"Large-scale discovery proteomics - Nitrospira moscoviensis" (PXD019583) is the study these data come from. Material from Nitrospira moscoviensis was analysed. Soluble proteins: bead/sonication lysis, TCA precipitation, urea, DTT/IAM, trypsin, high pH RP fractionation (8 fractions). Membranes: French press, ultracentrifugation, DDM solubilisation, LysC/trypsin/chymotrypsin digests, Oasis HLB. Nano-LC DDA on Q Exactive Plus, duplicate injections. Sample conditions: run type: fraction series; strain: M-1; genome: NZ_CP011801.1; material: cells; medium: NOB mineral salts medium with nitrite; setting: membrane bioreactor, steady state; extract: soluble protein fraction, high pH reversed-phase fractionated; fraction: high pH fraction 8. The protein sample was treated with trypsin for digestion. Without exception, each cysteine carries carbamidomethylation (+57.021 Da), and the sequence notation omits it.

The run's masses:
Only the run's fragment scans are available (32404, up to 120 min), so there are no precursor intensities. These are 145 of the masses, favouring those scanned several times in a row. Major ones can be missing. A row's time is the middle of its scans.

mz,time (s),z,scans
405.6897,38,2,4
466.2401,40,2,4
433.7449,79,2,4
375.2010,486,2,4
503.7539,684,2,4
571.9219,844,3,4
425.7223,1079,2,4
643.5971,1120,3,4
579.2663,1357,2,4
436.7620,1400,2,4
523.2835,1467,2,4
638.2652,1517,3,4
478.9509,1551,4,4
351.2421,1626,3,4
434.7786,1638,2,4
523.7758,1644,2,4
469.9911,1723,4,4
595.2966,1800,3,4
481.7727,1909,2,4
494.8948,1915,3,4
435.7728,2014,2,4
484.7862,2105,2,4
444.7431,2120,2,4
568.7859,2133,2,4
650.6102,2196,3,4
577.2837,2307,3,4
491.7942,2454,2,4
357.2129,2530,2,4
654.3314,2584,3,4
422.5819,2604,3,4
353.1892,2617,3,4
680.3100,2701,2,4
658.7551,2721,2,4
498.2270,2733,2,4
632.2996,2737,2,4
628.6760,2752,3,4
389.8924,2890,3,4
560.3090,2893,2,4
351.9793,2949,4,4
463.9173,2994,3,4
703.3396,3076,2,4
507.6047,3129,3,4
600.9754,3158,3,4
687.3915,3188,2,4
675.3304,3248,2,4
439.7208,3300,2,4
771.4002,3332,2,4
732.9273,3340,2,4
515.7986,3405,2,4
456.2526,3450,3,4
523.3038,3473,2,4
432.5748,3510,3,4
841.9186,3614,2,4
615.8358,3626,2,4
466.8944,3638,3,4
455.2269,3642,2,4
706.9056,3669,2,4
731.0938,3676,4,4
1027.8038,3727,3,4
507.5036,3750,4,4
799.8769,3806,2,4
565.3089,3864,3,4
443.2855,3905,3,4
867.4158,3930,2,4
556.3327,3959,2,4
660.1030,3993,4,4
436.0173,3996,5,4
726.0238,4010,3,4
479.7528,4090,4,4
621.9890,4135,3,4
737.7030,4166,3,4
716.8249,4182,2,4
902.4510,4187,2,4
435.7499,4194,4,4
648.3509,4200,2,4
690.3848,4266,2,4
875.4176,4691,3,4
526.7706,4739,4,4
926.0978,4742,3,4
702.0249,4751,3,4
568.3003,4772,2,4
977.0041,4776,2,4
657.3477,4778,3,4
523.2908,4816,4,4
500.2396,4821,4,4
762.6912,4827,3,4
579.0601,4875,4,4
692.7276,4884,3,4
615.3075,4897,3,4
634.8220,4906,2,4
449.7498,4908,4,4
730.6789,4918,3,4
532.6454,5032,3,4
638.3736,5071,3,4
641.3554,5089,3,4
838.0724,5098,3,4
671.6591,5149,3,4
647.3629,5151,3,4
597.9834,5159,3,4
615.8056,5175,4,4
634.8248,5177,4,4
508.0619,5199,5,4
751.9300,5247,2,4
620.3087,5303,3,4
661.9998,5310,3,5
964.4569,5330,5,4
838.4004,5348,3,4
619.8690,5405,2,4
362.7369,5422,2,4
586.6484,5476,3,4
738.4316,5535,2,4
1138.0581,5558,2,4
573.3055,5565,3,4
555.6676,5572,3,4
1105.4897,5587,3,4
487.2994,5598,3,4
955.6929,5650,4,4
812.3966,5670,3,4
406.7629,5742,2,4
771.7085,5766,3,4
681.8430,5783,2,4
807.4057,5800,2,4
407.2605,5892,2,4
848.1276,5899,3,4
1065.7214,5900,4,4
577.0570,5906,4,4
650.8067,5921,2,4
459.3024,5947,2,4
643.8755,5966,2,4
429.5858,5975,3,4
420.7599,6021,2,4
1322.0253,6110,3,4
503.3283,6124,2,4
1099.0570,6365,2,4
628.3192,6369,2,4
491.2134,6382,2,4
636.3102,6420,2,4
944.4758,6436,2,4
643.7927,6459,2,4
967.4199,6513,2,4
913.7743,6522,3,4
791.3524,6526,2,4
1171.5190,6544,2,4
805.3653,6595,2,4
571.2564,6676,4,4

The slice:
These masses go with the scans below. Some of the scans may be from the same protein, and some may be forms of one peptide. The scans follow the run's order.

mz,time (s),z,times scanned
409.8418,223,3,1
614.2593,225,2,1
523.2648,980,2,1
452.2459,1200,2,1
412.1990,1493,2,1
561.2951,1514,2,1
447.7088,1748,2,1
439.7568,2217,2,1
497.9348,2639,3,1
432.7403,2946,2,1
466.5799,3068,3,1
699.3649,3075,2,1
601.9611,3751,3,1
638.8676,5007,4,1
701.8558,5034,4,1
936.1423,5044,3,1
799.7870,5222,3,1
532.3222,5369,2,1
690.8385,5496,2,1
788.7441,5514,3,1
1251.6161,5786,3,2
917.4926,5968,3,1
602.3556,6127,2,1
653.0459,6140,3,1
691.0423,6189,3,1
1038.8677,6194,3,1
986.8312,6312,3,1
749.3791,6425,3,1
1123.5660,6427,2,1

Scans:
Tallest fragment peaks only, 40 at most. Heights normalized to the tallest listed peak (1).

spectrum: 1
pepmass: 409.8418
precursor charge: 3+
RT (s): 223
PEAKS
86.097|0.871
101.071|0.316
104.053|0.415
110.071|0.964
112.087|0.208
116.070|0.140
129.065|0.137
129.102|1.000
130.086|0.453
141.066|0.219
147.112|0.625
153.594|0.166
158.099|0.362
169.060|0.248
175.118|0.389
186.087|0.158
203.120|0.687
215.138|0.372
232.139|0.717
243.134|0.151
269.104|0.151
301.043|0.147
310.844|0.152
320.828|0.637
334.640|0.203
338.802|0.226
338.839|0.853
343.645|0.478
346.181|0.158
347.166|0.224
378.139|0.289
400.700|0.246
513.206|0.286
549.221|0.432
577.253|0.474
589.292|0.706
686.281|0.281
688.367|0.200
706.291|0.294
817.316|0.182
Hits: {"ANQPMHSDDGR": "99%"}
Protein: asparagine synthase (glutamine-hydrolyzing) (NITMOv2_3492, A0A0K2GGA1)
Annotation: 175.118 = y1, 232.139 = y2, 347.166 = y3, 549.221 = y5, 686.281 = y6, 343.645 = y6++, 817.316 = y7, 186.087 = b2, 334.640 = y6-H2O++, 513.206 = y9-NH3++, 169.060 = b2-NH3, 101.071 = immonium Q, 104.053 = immonium M, 110.071 = immonium H, 112.087 = immonium R-NH3

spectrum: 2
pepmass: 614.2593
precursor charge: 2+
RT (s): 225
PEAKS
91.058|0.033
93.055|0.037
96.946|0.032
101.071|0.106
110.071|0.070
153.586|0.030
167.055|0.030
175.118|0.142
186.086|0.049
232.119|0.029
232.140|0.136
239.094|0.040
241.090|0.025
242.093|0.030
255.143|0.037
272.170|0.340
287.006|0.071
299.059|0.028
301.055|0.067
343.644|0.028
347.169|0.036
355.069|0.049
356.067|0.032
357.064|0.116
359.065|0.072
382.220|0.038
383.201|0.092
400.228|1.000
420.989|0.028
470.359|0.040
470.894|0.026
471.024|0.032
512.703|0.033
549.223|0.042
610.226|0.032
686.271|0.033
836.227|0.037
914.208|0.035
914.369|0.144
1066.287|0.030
The same neutral mass as scan 1, in a different charge state and at about the same time. The peaks in common include scan 1's b2, y1, y2, y3, y5 and y6++.
Hits: {"ANQPMHSDDGR": "99%"}
Protein: asparagine synthase (glutamine-hydrolyzing) (NITMOv2_3492, A0A0K2GGA1)
Annotation: 175.118 = y1, 232.140 = y2, 347.169 = y3, 549.223 = y5, 343.644 = y6++, 914.369 = y8, 186.086 = b2, 101.071 = immonium Q, 110.071 = immonium H

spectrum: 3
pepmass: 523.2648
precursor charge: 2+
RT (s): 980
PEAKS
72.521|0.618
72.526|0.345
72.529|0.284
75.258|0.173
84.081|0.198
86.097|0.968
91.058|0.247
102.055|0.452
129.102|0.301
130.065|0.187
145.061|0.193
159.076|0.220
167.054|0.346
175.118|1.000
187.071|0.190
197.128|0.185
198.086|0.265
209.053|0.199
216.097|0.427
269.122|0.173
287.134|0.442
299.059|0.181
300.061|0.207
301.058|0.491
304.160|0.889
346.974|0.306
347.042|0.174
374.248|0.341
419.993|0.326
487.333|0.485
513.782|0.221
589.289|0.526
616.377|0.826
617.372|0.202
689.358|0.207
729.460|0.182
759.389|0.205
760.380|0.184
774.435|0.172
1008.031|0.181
Hits: {"ASGAAVAVDER": "99%"}
Protein: 3-hydroxymethyl-3-methylglutaryl-CoA lyase, cytoplasmic (Hmgcll, A0A0K2G6L9)
Annotation: 175.118 = y1, 304.160 = y2, 589.289 = y5, 759.389 = y7, 159.076 = b2, 216.097 = b3, 287.134 = b4, 198.086 = b3-H2O, 269.122 = b4-H2O, 102.055 = immonium E
Probably co-isolated: EGEIEIAKR, charge 2, m/z 522.79; its peaks: 187.071 = b2, 374.248 = y3, 487.333 = y4, 616.377 = y5, 729.460 = y6

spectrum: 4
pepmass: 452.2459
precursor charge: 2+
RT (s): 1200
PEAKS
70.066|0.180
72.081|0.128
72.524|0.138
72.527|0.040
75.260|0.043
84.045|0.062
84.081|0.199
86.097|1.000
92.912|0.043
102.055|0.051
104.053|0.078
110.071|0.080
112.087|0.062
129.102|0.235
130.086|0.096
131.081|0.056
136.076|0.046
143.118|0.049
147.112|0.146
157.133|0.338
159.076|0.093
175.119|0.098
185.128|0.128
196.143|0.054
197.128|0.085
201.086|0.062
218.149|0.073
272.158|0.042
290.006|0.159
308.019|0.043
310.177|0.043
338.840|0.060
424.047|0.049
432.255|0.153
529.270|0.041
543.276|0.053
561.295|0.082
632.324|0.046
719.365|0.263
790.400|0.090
Hits: {"LASAESIGR": "99%"}
Protein: Peptidase U62 (pmbA, A0A0K2GA68)
Annotation: 175.119 = y1, 432.255 = y4, 561.295 = y5, 632.324 = y6, 719.365 = y7, 790.400 = y8, 185.128 = b2, 272.158 = b3, 543.276 = y5-H2O, 157.133 = a2, 131.081 = int. AS-CO, 159.076 = int. AS, 201.086 = int. AE, 84.045 = immonium E-H2O, 86.097 = immonium L/I, 102.055 = immonium E, 112.087 = immonium R-NH3

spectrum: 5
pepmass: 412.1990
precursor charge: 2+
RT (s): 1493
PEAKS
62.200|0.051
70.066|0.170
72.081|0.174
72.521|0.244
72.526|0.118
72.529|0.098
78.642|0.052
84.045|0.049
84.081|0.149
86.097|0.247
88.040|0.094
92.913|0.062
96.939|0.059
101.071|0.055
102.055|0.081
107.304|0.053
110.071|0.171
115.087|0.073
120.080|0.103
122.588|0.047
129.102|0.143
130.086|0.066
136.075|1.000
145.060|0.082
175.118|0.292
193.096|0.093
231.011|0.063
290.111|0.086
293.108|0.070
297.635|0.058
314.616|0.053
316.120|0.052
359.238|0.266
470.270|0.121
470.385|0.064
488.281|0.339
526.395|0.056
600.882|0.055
Hits: {"DGYEALR": "85%"}
Protein: Putative Response regulator, CheY-like (NITMOv2_4440, A0A0K2GIW9)
Annotation: 175.118 = y1, 359.238 = y3, 488.281 = y4, 470.270 = y4-H2O, 88.040 = a1, 145.060 = a2, 84.045 = immonium E-H2O, 86.097 = immonium L/I, 102.055 = immonium E, 136.075 = immonium Y

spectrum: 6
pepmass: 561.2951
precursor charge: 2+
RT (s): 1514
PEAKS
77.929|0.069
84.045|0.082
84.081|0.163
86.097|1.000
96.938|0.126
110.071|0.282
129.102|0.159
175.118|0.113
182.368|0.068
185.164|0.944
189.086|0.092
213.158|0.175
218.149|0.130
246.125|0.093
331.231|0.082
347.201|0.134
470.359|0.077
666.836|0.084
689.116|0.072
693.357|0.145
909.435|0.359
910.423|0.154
Hits: {"LVSETCTLAK": "90%"}
Protein: Peptidase U62 (pmbA, A0A0K2GA68)
Annotation: 218.149 = y2, 331.231 = y3, 693.357 = y6, 909.435 = y8, 213.158 = b2, 129.102 = y1-H2O, 185.164 = a2, 84.045 = immonium E-H2O, 84.081 = immonium K-NH3, 86.097 = immonium L/I

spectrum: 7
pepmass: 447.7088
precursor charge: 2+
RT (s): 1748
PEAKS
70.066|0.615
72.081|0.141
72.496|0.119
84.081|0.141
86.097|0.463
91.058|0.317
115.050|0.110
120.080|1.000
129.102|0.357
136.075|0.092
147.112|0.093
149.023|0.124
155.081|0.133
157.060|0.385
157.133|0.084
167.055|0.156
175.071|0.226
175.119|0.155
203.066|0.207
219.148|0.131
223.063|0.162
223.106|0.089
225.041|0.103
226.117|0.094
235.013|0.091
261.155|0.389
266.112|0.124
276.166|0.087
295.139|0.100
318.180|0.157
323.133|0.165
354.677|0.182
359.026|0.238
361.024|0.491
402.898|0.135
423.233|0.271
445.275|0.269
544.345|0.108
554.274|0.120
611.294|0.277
Hits: {"EGPGMFTR": "99%"}
Protein: asparagine synthase (glutamine-hydrolyzing) (NITMOv2_3492, A0A0K2GGA1)
Annotation: 175.119 = y1, 276.166 = y2, 423.233 = y3, 554.274 = y4, 611.294 = y5, 354.677 = y6++, 266.112 = b3-H2O, 323.133 = b4-H2O, 70.066 = immonium P, 120.080 = immonium F

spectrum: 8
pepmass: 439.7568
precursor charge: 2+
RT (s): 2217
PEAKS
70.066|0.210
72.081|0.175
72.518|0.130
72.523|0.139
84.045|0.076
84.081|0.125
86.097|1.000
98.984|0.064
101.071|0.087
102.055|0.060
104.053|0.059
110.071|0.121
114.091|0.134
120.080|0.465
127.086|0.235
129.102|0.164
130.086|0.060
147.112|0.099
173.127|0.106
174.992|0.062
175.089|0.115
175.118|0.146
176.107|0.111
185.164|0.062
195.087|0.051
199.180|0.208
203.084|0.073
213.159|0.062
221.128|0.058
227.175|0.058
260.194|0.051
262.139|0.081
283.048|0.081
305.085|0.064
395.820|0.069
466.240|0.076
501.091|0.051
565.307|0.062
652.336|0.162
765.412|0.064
Hits: {"LSLVYQR": "65%", "LLSVYQR": "10%"}
The order of two neighbouring residues is in doubt.
Protein: 3-hydroxymethyl-3-methylglutaryl-CoA lyase, cytoplasmic (Hmgcll, A0A0K2G6L9), if the peptide is right
Annotation (top candidate): 175.118 = y1, 466.240 = y3, 565.307 = y4, 765.412 = y6, 173.127 = a2, 72.081 = immonium V, 84.045 = immonium Q-NH3, 86.097 = immonium L/I, 101.071 = immonium Q

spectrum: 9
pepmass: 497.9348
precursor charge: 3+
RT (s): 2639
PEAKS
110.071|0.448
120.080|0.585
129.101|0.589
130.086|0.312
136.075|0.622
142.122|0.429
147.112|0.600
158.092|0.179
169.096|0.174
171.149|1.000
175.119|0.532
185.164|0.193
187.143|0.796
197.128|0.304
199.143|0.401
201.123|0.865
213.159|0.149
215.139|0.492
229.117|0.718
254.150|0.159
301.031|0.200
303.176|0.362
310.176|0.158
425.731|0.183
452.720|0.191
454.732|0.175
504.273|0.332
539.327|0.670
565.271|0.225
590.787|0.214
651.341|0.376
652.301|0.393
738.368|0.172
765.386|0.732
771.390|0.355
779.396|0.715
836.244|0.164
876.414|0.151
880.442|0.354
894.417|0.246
Hits: {"VVLANSHGFIGSYK": "90%"}
Protein: Peptidase U62 (pmbA, A0A0K2GA68)
Annotation: 147.112 = y1, 310.176 = y2, 454.732 = y8++, 590.787 = y11++, 199.143 = b2, 129.101 = y1-H2O, 130.086 = y1-NH3, 171.149 = a2, 110.071 = immonium H, 120.080 = immonium F, 136.075 = immonium Y

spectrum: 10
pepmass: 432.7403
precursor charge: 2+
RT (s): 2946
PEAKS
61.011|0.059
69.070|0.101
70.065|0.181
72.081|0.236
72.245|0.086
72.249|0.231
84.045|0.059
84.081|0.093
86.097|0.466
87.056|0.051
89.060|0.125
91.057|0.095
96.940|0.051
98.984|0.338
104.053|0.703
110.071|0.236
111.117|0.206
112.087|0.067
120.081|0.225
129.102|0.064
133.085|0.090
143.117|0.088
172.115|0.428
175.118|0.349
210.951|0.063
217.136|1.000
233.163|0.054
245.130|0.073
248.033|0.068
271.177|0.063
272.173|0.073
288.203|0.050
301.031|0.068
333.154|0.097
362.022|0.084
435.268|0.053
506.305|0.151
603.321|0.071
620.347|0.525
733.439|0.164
Hits: {"MLNAFLR": "99%"}
Protein: Ribosomal protein S23 (NITMOv2_3481, A0A0K2GFZ1)
Annotation: 175.118 = y1, 288.203 = y2, 435.268 = y3, 506.305 = y4, 620.347 = y5, 245.130 = b2, 271.177 = y2-NH3, 603.321 = y5-NH3, 217.136 = a2, 333.154 = int. NAF, 86.097 = immonium L/I, 87.056 = immonium N, 104.053 = immonium M, 112.087 = immonium R-NH3, 120.081 = immonium F

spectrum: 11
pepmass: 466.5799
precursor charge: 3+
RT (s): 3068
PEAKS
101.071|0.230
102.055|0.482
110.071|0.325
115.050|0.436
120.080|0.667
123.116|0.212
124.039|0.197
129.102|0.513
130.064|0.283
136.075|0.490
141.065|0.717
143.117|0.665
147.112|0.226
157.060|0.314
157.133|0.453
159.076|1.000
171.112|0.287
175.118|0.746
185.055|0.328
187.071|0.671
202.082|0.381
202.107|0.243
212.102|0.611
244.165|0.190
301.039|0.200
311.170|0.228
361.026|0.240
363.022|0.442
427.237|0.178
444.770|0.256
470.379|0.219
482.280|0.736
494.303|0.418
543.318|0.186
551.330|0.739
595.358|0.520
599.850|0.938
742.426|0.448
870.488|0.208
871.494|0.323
Hits: {"GEGLGNQFLGHIR": "99%"}
Protein: Ribosome-binding ATPase YchF (ychF, A0A0K2G823)
Annotation: 175.118 = y1, 482.280 = y4, 595.358 = y5, 742.426 = y6, 870.488 = y7, 187.071 = b2, 427.237 = y7-NH3++, 159.076 = a2, 101.071 = immonium Q, 102.055 = immonium E, 110.071 = immonium H, 120.080 = immonium F

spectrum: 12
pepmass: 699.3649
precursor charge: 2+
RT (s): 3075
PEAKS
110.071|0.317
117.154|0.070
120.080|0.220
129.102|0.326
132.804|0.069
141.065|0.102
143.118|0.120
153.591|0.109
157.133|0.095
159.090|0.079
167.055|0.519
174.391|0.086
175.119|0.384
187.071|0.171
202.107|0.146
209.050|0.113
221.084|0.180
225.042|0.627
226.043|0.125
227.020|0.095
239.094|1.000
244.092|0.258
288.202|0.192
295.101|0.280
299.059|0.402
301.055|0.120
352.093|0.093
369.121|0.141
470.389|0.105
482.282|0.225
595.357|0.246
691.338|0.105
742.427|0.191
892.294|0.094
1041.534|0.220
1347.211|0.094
The same neutral mass as scan 11, at another charge and at about the same time. Shared peaks include scan 11's b2, y1, y4, y5 and y6.
Hits: {"GEGLGNQFLGHIR": "99%"}
Protein: Ribosome-binding ATPase YchF (ychF, A0A0K2G823)
Annotation: 175.119 = y1, 288.202 = y2, 482.282 = y4, 595.357 = y5, 742.427 = y6, 187.071 = b2, 244.092 = b3, 110.071 = immonium H, 120.080 = immonium F

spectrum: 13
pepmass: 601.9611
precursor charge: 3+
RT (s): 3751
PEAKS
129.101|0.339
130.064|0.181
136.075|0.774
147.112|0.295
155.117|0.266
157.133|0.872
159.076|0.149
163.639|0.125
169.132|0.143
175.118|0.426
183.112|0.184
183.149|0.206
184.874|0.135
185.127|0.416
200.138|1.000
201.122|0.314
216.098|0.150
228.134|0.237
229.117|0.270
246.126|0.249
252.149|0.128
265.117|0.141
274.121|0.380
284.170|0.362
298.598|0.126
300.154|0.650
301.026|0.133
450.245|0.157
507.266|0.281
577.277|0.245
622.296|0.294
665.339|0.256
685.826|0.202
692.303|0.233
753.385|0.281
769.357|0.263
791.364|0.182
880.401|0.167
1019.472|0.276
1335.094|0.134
Hits: {"ELRHELEQFGDQFR": "90%"}
Protein: asparagine synthase (glutamine-hydrolyzing) (NITMOv2_3492, A0A0K2GGA1)
Annotation: 175.118 = y1, 450.245 = y3, 622.296 = y5, 769.357 = y6, 665.339 = b5, 880.401 = y7-NH3

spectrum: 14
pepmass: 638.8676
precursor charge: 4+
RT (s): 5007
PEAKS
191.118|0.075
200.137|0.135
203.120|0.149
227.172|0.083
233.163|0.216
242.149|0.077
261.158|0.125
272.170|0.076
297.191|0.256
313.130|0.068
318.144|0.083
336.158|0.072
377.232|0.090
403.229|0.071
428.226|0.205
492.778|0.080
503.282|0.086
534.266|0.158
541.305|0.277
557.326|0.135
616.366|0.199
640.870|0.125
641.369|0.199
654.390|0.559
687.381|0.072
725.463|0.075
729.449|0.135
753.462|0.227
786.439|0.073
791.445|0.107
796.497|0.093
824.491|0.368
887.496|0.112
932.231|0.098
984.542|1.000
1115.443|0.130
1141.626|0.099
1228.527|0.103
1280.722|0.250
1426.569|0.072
Hits: {"RVGDLIVAFSTIPAKPTVGENVLR": "90%"}
Protein: YtkA-like domain-containing protein (NITMOv2_2910, A0A0K2GED3)
Annotation: 687.381 = y6, 786.439 = y7, 887.496 = y8, 984.542 = y9, 492.778 = y9++, 1280.722 = y12, 640.870 = y12++, 791.445 = y15++, 428.226 = b4, 541.305 = b5, 654.390 = b6, 753.462 = b7, 377.232 = b7++, 824.491 = b8, 1141.626 = b11-H2O, 725.463 = a7, 796.497 = a8, 200.137 = int. AK, 227.172 = int. LI, 297.191 = int. PAK

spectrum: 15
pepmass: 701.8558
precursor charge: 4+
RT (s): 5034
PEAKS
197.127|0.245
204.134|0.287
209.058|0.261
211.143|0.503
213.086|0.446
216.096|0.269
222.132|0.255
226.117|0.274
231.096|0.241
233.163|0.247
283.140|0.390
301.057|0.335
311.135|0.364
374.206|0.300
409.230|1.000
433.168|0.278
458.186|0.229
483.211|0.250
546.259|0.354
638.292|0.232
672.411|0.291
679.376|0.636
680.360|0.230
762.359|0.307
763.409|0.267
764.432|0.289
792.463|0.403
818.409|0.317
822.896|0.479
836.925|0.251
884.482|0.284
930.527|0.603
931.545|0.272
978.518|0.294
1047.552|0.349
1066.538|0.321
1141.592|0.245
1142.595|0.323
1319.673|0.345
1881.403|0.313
Hits: {"DPYGIKPLYIGDGHHYWLFASQVK": "90%"}
Protein: asparagine synthase (glutamine-hydrolyzing) (NITMOv2_3492, A0A0K2GGA1)
Annotation: 679.376 = y6, 792.463 = y7, 1141.592 = y9, 822.896 = y14++, 213.086 = b2, 433.168 = b4, 546.259 = b5, 884.482 = b8, 1047.552 = b9, 222.132 = y4-H2O++, 374.206 = int. PLY, 1142.595 = y9 isotope

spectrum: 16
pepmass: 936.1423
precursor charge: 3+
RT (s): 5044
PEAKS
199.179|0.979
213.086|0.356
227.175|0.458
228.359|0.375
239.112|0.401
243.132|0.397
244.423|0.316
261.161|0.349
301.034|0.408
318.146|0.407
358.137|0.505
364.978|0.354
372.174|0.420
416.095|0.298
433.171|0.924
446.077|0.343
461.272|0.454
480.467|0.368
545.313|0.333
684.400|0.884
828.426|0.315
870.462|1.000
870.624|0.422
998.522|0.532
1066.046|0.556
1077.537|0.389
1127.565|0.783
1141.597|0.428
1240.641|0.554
Hits: {"DPYGIKPLYIGDGHHYWLFASQVK isolated at M+2": "60%"}
Protein: asparagine synthase (glutamine-hydrolyzing) (NITMOv2_3492, A0A0K2GGA1), if the peptide is right
Annotation: 461.272 = y4, 1141.597 = y9, 1066.046 = y18++, 213.086 = b2, 433.171 = b4, 358.137 = b3-H2O, 318.146 = int. PYG

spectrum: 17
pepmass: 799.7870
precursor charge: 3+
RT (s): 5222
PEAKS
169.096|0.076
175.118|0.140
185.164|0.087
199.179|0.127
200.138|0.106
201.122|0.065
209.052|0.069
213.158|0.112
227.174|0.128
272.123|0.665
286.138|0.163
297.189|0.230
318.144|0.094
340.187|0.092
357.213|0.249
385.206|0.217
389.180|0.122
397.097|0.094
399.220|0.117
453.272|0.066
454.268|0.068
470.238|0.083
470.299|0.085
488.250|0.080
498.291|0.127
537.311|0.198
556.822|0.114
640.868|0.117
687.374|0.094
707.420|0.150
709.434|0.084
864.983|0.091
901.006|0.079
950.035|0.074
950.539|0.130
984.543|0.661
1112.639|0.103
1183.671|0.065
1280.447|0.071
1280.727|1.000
Hits: {"VGDLIVAFSTIPAKPTVGENVLR isolated at M+1": "90%"}
Protein: YtkA-like domain-containing protein (NITMOv2_2910, A0A0K2GED3)
Annotation: 175.118 = y1, 687.374 = y6, 984.543 = y9, 1112.639 = y10, 556.822 = y10++, 1183.671 = y11, 1280.727 = y12, 640.868 = y12++, 864.983 = y16++, 950.035 = y18++, 272.123 = b3, 385.206 = b4, 498.291 = b5, 357.213 = a4, 470.299 = a5, 169.096 = int. PA, 185.164 = int. IV-CO, 199.179 = int. LI-CO, 200.138 = int. AK, 201.122 = int. TV, 213.158 = int. IV, 227.174 = int. LI, 286.138 = int. GDL, 297.189 = int. PAK, 399.220 = int. GDLI, 950.539 = y18++ isotope

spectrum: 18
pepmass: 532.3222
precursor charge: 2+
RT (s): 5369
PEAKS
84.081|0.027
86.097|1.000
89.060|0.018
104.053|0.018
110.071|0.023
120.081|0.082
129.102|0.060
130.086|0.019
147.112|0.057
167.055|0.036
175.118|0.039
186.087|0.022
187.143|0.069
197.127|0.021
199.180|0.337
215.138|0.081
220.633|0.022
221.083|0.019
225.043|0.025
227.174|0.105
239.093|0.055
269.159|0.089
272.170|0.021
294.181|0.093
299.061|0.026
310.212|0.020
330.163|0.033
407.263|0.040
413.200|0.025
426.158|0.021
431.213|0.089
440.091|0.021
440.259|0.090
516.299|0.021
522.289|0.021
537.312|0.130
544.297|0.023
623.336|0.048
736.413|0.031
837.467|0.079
Hits: {"LLTLTDIFK": "99%"}
Protein: Ribosome-binding ATPase YchF (ychF, A0A0K2G823)
Annotation: 147.112 = y1, 294.181 = y2, 407.263 = y3, 522.289 = y4, 623.336 = y5, 736.413 = y6, 837.467 = y7, 227.174 = b2, 129.102 = y1-H2O, 130.086 = y1-NH3, 310.212 = b3-H2O, 199.180 = a2, 187.143 = int. LT-CO, 197.127 = int. LT-H2O, 215.138 = int. LT, 330.163 = int. LTD, 431.213 = int. TLTD, 84.081 = immonium K-NH3, 86.097 = immonium L/I, 120.081 = immonium F

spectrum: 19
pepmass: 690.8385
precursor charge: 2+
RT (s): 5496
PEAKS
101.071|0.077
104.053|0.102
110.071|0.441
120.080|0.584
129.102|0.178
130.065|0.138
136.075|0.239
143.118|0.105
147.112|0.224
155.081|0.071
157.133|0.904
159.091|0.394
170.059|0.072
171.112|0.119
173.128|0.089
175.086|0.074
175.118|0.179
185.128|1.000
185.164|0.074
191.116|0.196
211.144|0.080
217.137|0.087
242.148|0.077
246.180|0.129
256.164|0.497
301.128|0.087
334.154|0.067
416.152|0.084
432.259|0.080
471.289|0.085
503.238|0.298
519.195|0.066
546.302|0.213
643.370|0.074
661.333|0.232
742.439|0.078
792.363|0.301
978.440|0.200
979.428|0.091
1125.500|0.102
Hits: {"ALAFWMDGGWVK": "99%"}
Protein: DNA-binding protein Fis / transcriptional regulator, Fis family (NITMOv2_0458, A0A0K2G7P6)
Annotation: 147.112 = y1, 246.180 = y2, 432.259 = y3, 546.302 = y5, 661.333 = y6, 792.363 = y7, 978.440 = y8, 185.128 = b2, 256.164 = b3, 129.102 = y1-H2O, 157.133 = a2, 301.128 = int. GGW, 334.154 = int. FW, 416.152 = int. DGGW, 104.053 = immonium M, 120.080 = immonium F, 159.091 = immonium W

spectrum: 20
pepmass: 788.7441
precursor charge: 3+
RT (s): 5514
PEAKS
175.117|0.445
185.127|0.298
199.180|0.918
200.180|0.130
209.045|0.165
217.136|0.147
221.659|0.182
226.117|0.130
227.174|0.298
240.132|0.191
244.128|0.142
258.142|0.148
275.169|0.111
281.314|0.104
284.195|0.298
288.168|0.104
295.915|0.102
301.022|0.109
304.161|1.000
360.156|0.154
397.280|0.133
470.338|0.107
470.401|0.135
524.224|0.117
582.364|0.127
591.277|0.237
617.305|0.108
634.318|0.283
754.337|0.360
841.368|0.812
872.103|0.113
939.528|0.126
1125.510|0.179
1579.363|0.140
Hits: {"LIGLLDKGEWLGNLSYTADER isolated at M+1": "90%"}
Protein: Ribosome-binding ATPase YchF (ychF, A0A0K2G823)
Annotation: 175.117 = y1, 304.161 = y2, 591.277 = y5, 754.337 = y6, 841.368 = y7, 1125.510 = y10, 227.174 = b2, 284.195 = b3, 397.280 = b4, 199.180 = a2, 244.128 = int. DK, 200.180 = a2 isotope

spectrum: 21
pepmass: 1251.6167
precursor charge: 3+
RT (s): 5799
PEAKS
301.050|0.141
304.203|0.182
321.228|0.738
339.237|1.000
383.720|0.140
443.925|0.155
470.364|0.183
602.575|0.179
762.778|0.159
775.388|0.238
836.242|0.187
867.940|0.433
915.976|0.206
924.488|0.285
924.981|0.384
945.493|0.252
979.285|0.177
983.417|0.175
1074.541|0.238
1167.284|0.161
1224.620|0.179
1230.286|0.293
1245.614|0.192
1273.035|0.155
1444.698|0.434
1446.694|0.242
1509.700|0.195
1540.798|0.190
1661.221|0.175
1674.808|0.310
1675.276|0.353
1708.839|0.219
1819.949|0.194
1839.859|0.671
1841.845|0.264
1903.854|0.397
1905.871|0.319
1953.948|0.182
Hits: no confident match

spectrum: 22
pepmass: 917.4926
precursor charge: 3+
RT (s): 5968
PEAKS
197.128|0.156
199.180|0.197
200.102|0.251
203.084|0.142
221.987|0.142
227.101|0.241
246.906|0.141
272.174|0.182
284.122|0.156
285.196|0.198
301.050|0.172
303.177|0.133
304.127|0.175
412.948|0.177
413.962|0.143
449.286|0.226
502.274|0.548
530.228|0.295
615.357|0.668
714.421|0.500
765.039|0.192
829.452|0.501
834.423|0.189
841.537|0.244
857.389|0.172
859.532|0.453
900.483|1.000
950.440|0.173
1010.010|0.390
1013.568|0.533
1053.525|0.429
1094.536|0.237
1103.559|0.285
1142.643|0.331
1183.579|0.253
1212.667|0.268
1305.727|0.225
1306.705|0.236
Hits: {"VVLHPVTIPEGYTMAQIADVLAQQR isolated at M+1": "99%"}
Protein: Endolytic murein transglycosylase (mltG, A0A0K2GD72)
Annotation: 303.177 = y2, 502.274 = y4, 615.357 = y5, 714.421 = y6, 829.452 = y7, 900.483 = y8, 1013.568 = y9, 1212.667 = y11, 449.286 = b4, 859.532 = b8, 1142.643 = b11, 1305.727 = b12, 841.537 = b8-H2O, 1010.010 = b19-NH3++, 197.128 = int. PV, 200.102 = int. AQ, 203.084 = int. MA, 227.101 = int. PE, 284.122 = int. PEG

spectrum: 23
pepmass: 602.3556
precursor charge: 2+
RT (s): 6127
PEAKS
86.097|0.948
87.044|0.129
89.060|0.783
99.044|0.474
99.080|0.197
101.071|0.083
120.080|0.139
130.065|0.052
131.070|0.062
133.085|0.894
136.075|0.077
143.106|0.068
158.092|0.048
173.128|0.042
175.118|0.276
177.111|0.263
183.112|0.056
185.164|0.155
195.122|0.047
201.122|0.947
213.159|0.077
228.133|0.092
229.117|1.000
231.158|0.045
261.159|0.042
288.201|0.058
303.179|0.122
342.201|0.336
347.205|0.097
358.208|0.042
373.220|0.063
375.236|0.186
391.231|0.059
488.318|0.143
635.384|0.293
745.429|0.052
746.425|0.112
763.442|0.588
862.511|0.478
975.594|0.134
Hits: {"DLLVQFLSLR": "99%"}
Protein: Putative Response regulator, CheY-like (NITMOv2_4440, A0A0K2GIW9)
Annotation: 175.118 = y1, 288.201 = y2, 375.236 = y3, 488.318 = y4, 635.384 = y5, 763.442 = y6, 862.511 = y7, 975.594 = y8, 229.117 = b2, 342.201 = b3, 158.092 = y1-NH3, 358.208 = y3-NH3, 745.429 = y6-H2O, 373.220 = y6-H2O++, 201.122 = a2, 185.164 = int. LV-CO, 213.159 = int. LV, 228.133 = int. VQ, 261.159 = int. FL, 86.097 = immonium L/I, 101.071 = immonium Q, 120.080 = immonium F

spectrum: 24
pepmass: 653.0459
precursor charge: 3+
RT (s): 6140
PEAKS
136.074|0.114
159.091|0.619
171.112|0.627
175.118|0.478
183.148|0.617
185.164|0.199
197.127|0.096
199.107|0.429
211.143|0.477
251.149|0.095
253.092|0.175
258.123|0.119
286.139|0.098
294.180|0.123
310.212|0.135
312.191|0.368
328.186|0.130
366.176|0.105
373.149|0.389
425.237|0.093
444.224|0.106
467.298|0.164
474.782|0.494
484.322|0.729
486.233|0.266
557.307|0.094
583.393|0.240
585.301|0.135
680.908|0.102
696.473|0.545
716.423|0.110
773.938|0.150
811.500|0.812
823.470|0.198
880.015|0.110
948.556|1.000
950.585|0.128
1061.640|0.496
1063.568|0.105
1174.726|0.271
Hits: {"TPLVDAWLLHDLVPVLR": "99%"}
Protein: asparagine synthase (glutamine-hydrolyzing) (NITMOv2_3492, A0A0K2GGA1)
Annotation: 175.118 = y1, 484.322 = y4, 583.393 = y5, 696.473 = y6, 811.500 = y7, 948.556 = y8, 474.782 = y8++, 1061.640 = y9, 1174.726 = y10, 680.908 = y11++, 716.423 = y12++, 773.938 = y13++, 823.470 = y14++, 880.015 = y15++, 199.107 = b2, 312.191 = b3, 467.298 = y4-NH3, 294.180 = b3-H2O, 171.112 = a2, 183.148 = int. PL-CO, 197.127 = int. VP, 211.143 = int. PL, 251.149 = int. LH, 253.092 = int. HD, 258.123 = int. AW, 286.139 = int. VDA, 310.212 = int. PLV, 328.186 = int. LVD, 366.176 = int. LHD, 373.149 = int. DAW, 425.237 = int. PLVD, 486.233 = int. DAWL, 159.091 = immonium W

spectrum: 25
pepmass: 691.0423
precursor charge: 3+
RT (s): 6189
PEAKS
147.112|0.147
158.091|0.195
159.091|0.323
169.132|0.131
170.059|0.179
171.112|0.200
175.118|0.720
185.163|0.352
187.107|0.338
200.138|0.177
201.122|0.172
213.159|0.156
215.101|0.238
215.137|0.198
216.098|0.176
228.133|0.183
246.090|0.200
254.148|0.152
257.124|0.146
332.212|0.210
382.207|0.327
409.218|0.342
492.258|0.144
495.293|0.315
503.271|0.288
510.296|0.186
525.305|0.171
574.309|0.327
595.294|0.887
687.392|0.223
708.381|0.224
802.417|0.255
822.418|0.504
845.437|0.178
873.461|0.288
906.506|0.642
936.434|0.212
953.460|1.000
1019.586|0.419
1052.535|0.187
Hits: {"IPGVQPVTNLVMNIWAYR": "99%"}
Protein: asparagine synthase (glutamine-hydrolyzing) (NITMOv2_3492, A0A0K2GGA1)
Annotation: 175.118 = y1, 409.218 = y3, 595.294 = y4, 708.381 = y5, 822.418 = y6, 953.460 = y7, 1052.535 = y8, 495.293 = b5, 906.506 = b9, 1019.586 = b10, 158.091 = y1-NH3, 936.434 = y7-NH3, 185.163 = int. LV-CO, 200.138 = int. VQ-CO, 201.122 = int. VT, 213.159 = int. LV, 216.098 = int. TN, 228.133 = int. VQ, 246.090 = int. MN, 254.148 = int. PGV, 382.207 = int. PGVQ, 525.305 = int. PVTNL, 159.091 = immonium W

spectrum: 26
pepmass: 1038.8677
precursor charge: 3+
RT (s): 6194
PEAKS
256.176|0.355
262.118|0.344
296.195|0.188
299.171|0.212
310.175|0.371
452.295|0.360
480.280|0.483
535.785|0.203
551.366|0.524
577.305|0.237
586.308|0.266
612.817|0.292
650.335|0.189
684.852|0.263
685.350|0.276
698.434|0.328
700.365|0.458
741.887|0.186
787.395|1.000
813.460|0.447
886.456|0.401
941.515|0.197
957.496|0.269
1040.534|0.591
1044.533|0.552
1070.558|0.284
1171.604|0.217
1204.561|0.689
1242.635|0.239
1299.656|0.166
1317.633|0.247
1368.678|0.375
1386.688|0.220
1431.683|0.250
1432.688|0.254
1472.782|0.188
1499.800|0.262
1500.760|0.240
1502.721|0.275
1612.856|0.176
Hits: {"RVPVVFDQETAGSLLANLCSAVSGYGLYK": "99%"}
Protein: Peptidase U62 (pmbA, A0A0K2GA68)
Annotation: 310.175 = y2, 480.280 = y4, 700.365 = y6, 787.395 = y7, 886.456 = y8, 957.496 = y9, 1044.533 = y10, 1204.561 = y11, 1317.633 = y12, 1431.683 = y13, 1502.721 = y14, 256.176 = b2, 452.295 = b4, 551.366 = b5, 698.434 = b6, 813.460 = b7, 941.515 = b8, 1070.558 = b9, 535.785 = b9++, 1171.604 = b10, 586.308 = b10++, 1242.635 = b11, 1299.656 = b12, 650.335 = b12++, 1386.688 = b13, 1499.800 = b14, 1612.856 = b15, 577.305 = b10-H2O++, 612.817 = b11-H2O++, 1368.678 = b13-H2O, 684.852 = b13-H2O++, 741.887 = b14-NH3++, 296.195 = int. VPV, 299.171 = int. LAN, 685.350 = b13-H2O++ isotope, 1432.688 = y13 isotope

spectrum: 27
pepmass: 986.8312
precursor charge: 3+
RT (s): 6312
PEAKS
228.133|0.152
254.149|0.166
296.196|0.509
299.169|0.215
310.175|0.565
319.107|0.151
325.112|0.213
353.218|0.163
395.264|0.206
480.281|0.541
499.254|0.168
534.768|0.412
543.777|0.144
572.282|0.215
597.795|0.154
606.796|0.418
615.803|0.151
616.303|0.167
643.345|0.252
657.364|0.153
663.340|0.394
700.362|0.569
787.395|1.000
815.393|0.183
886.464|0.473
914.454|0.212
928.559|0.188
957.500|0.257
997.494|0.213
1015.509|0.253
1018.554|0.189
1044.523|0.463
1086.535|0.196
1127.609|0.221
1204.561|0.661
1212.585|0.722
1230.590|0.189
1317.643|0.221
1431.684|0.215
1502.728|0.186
Against scan 26, the neutral mass is about 156.11 Da lighter. The peaks in common include that scan's y7, y8, y9, y10, y11, y12, y13 and y14. Moved by the same mass: scan 26's b5 to 395.264 (b4 here), b7 to 657.364 (b6 here), b9 to 914.454 (b8 here), b10 to 1015.509 (b9 here), b11 to 1086.535 (b10 here).
Hits: {"VPVVFDQETAGSLLANLCSAVSGYGLYK": "99%"}
Protein: Peptidase U62 (pmbA, A0A0K2GA68)
Annotation: 310.175 = y2, 480.281 = y4, 643.345 = y5, 700.362 = y6, 787.395 = y7, 886.464 = y8, 957.500 = y9, 1044.523 = y10, 1204.561 = y11, 1317.643 = y12, 1431.684 = y13, 1502.728 = y14, 296.196 = b3, 395.264 = b4, 657.364 = b6, 914.454 = b8, 1015.509 = b9, 1086.535 = b10, 1230.590 = b12, 997.494 = b9-H2O, 1212.585 = b12-H2O, 228.133 = int. NL, 299.169 = int. LAN, 319.107 = int. CSA

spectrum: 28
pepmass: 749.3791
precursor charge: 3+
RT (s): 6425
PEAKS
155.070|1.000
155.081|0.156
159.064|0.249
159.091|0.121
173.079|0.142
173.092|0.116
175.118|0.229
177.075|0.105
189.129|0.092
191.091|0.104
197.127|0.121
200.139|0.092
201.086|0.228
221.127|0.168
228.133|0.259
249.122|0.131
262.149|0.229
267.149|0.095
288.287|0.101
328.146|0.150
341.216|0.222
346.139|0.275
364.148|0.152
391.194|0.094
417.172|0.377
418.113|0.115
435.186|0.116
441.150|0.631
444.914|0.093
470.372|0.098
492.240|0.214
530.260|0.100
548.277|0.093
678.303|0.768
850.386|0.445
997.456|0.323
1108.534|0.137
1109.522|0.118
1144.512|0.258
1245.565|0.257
Hits: {"EAYALLNLITFFTAGETESR": "99%"}
Protein: Ribosome-binding ATPase YchF (ychF, A0A0K2G823)
Annotation: 175.118 = y1, 262.149 = y2, 391.194 = y3, 492.240 = y4, 678.303 = y6, 850.386 = y8, 997.456 = y9, 1144.512 = y10, 1245.565 = y11, 201.086 = b2, 364.148 = b3, 435.186 = b4, 548.277 = b5, 346.139 = b3-H2O, 417.172 = b4-H2O, 530.260 = b5-H2O, 173.092 = a2, 200.139 = int. LN-CO, 221.127 = int. TF-CO, 228.133 = int. LN, 249.122 = int. TF, 341.216 = int. LLN

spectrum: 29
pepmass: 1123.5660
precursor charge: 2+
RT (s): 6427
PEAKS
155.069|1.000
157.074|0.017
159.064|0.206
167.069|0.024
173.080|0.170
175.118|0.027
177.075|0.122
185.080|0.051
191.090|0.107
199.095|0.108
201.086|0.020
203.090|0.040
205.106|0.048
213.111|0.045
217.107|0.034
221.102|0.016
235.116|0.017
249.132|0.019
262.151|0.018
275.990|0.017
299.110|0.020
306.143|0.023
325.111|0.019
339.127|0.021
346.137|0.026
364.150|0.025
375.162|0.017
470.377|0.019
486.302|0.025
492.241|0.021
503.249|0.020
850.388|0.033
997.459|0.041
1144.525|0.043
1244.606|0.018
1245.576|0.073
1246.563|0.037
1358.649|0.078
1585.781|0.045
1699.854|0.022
Same neutral mass as scan 28, at another charge and at about the same time. The peaks in common include scan 28's b3, y1, y2, y4, y8, y9, y10 and y11.
Hits: {"EAYALLNLITFFTAGETESR": "99%"}
Protein: Ribosome-binding ATPase YchF (ychF, A0A0K2G823)
Annotation: 175.118 = y1, 262.151 = y2, 492.241 = y4, 850.388 = y8, 997.459 = y9, 1144.525 = y10, 1245.576 = y11, 1358.649 = y12, 1585.781 = y14, 201.086 = b2, 364.150 = b3, 346.137 = b3-H2O

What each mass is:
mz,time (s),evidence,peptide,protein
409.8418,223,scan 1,ANQPMHSDDGR,asparagine synthase (glutamine-hydrolyzing) (A0A0K2GGA1)
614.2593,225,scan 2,ANQPMHSDDGR,asparagine synthase (glutamine-hydrolyzing) (A0A0K2GGA1)
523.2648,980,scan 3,ASGAAVAVDER,Hmgcll
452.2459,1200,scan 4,LASAESIGR,pmbA
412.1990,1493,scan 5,DGYEALR,"Putative Response regulator, CheY-like (A0A0K2GIW9)"
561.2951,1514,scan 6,LVSETCTLAK,pmbA
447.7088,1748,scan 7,EGPGMFTR,asparagine synthase (glutamine-hydrolyzing) (A0A0K2GGA1)
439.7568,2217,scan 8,LSLVYQR (uncertain),"Hmgcll, if the peptide is right"
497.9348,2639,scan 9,VVLANSHGFIGSYK,pmbA
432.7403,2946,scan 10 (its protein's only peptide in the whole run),MLNAFLR,Ribosomal protein S23 (A0A0K2GFZ1) (rests on one peptide)
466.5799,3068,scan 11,GEGLGNQFLGHIR,ychF
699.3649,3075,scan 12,GEGLGNQFLGHIR,ychF
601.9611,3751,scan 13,ELRHELEQFGDQFR,asparagine synthase (glutamine-hydrolyzing) (A0A0K2GGA1)
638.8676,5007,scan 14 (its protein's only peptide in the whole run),RVGDLIVAFSTIPAKPTVGENVLR,YtkA-like domain-containing protein (A0A0K2GED3) (rests on one peptide)
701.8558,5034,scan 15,DPYGIKPLYIGDGHHYWLFASQVK,asparagine synthase (glutamine-hydrolyzing) (A0A0K2GGA1)
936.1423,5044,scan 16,DPYGIKPLYIGDGHHYWLFASQVK isolated at M+2 (uncertain),"asparagine synthase (glutamine-hydrolyzing) (A0A0K2GGA1), if the peptide is right"
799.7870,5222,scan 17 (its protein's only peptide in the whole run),VGDLIVAFSTIPAKPTVGENVLR isolated at M+1,YtkA-like domain-containing protein (A0A0K2GED3) (rests on one peptide)
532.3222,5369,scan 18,LLTLTDIFK,ychF
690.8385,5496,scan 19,ALAFWMDGGWVK,"DNA-binding protein Fis / transcriptional regulator, Fis family (A0A0K2G7P6)"
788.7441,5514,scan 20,LIGLLDKGEWLGNLSYTADER isolated at M+1,ychF
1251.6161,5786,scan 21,not assigned,-
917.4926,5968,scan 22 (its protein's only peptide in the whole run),VVLHPVTIPEGYTMAQIADVLAQQR isolated at M+1,mltG (rests on one peptide)
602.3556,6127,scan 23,DLLVQFLSLR,"Putative Response regulator, CheY-like (A0A0K2GIW9)"
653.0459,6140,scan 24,TPLVDAWLLHDLVPVLR,asparagine synthase (glutamine-hydrolyzing) (A0A0K2GGA1)
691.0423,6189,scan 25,IPGVQPVTNLVMNIWAYR,asparagine synthase (glutamine-hydrolyzing) (A0A0K2GGA1)
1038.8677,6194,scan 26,RVPVVFDQETAGSLLANLCSAVSGYGLYK,pmbA
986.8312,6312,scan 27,VPVVFDQETAGSLLANLCSAVSGYGLYK,pmbA
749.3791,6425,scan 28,EAYALLNLITFFTAGETESR,ychF
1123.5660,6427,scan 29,EAYALLNLITFFTAGETESR,ychF

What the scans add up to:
- Scans 1, 2, 7, 13, 15, 24 and 25: 6 peptides of asparagine synthase (glutamine-hydrolyzing) (NITMOv2_3492, A0A0K2GGA1). These scans cover residues 62-72, 86-99, 114-121, 143-166, 402-419 and 517-533 of its 606 residues. Scan 16 may belong here too.
- Scans 4, 6, 9, 26 and 27: 5 peptides of Peptidase U62 (pmbA, A0A0K2GA68). These scans cover residues 92-101, 170-183, 218-226 and 245-273 of its 461 residues.
- Scans 5 and 23: 2 peptides of Putative Response regulator, CheY-like (NITMOv2_4440, A0A0K2GIW9). These scans cover residues 154-163 and 172-178 of its 261 residues.
- Scans 11, 12, 18, 20, 28 and 29: 4 peptides of Ribosome-binding ATPase YchF (ychF, A0A0K2G823). These scans cover residues 51-59, 83-95, 168-188 and 272-291 of its 363 residues.
- Scans 14 and 17: 2 peptides of YtkA-like domain-containing protein (NITMOv2_2910, A0A0K2GED3). These scans cover residues 63-86 of its 162 residues.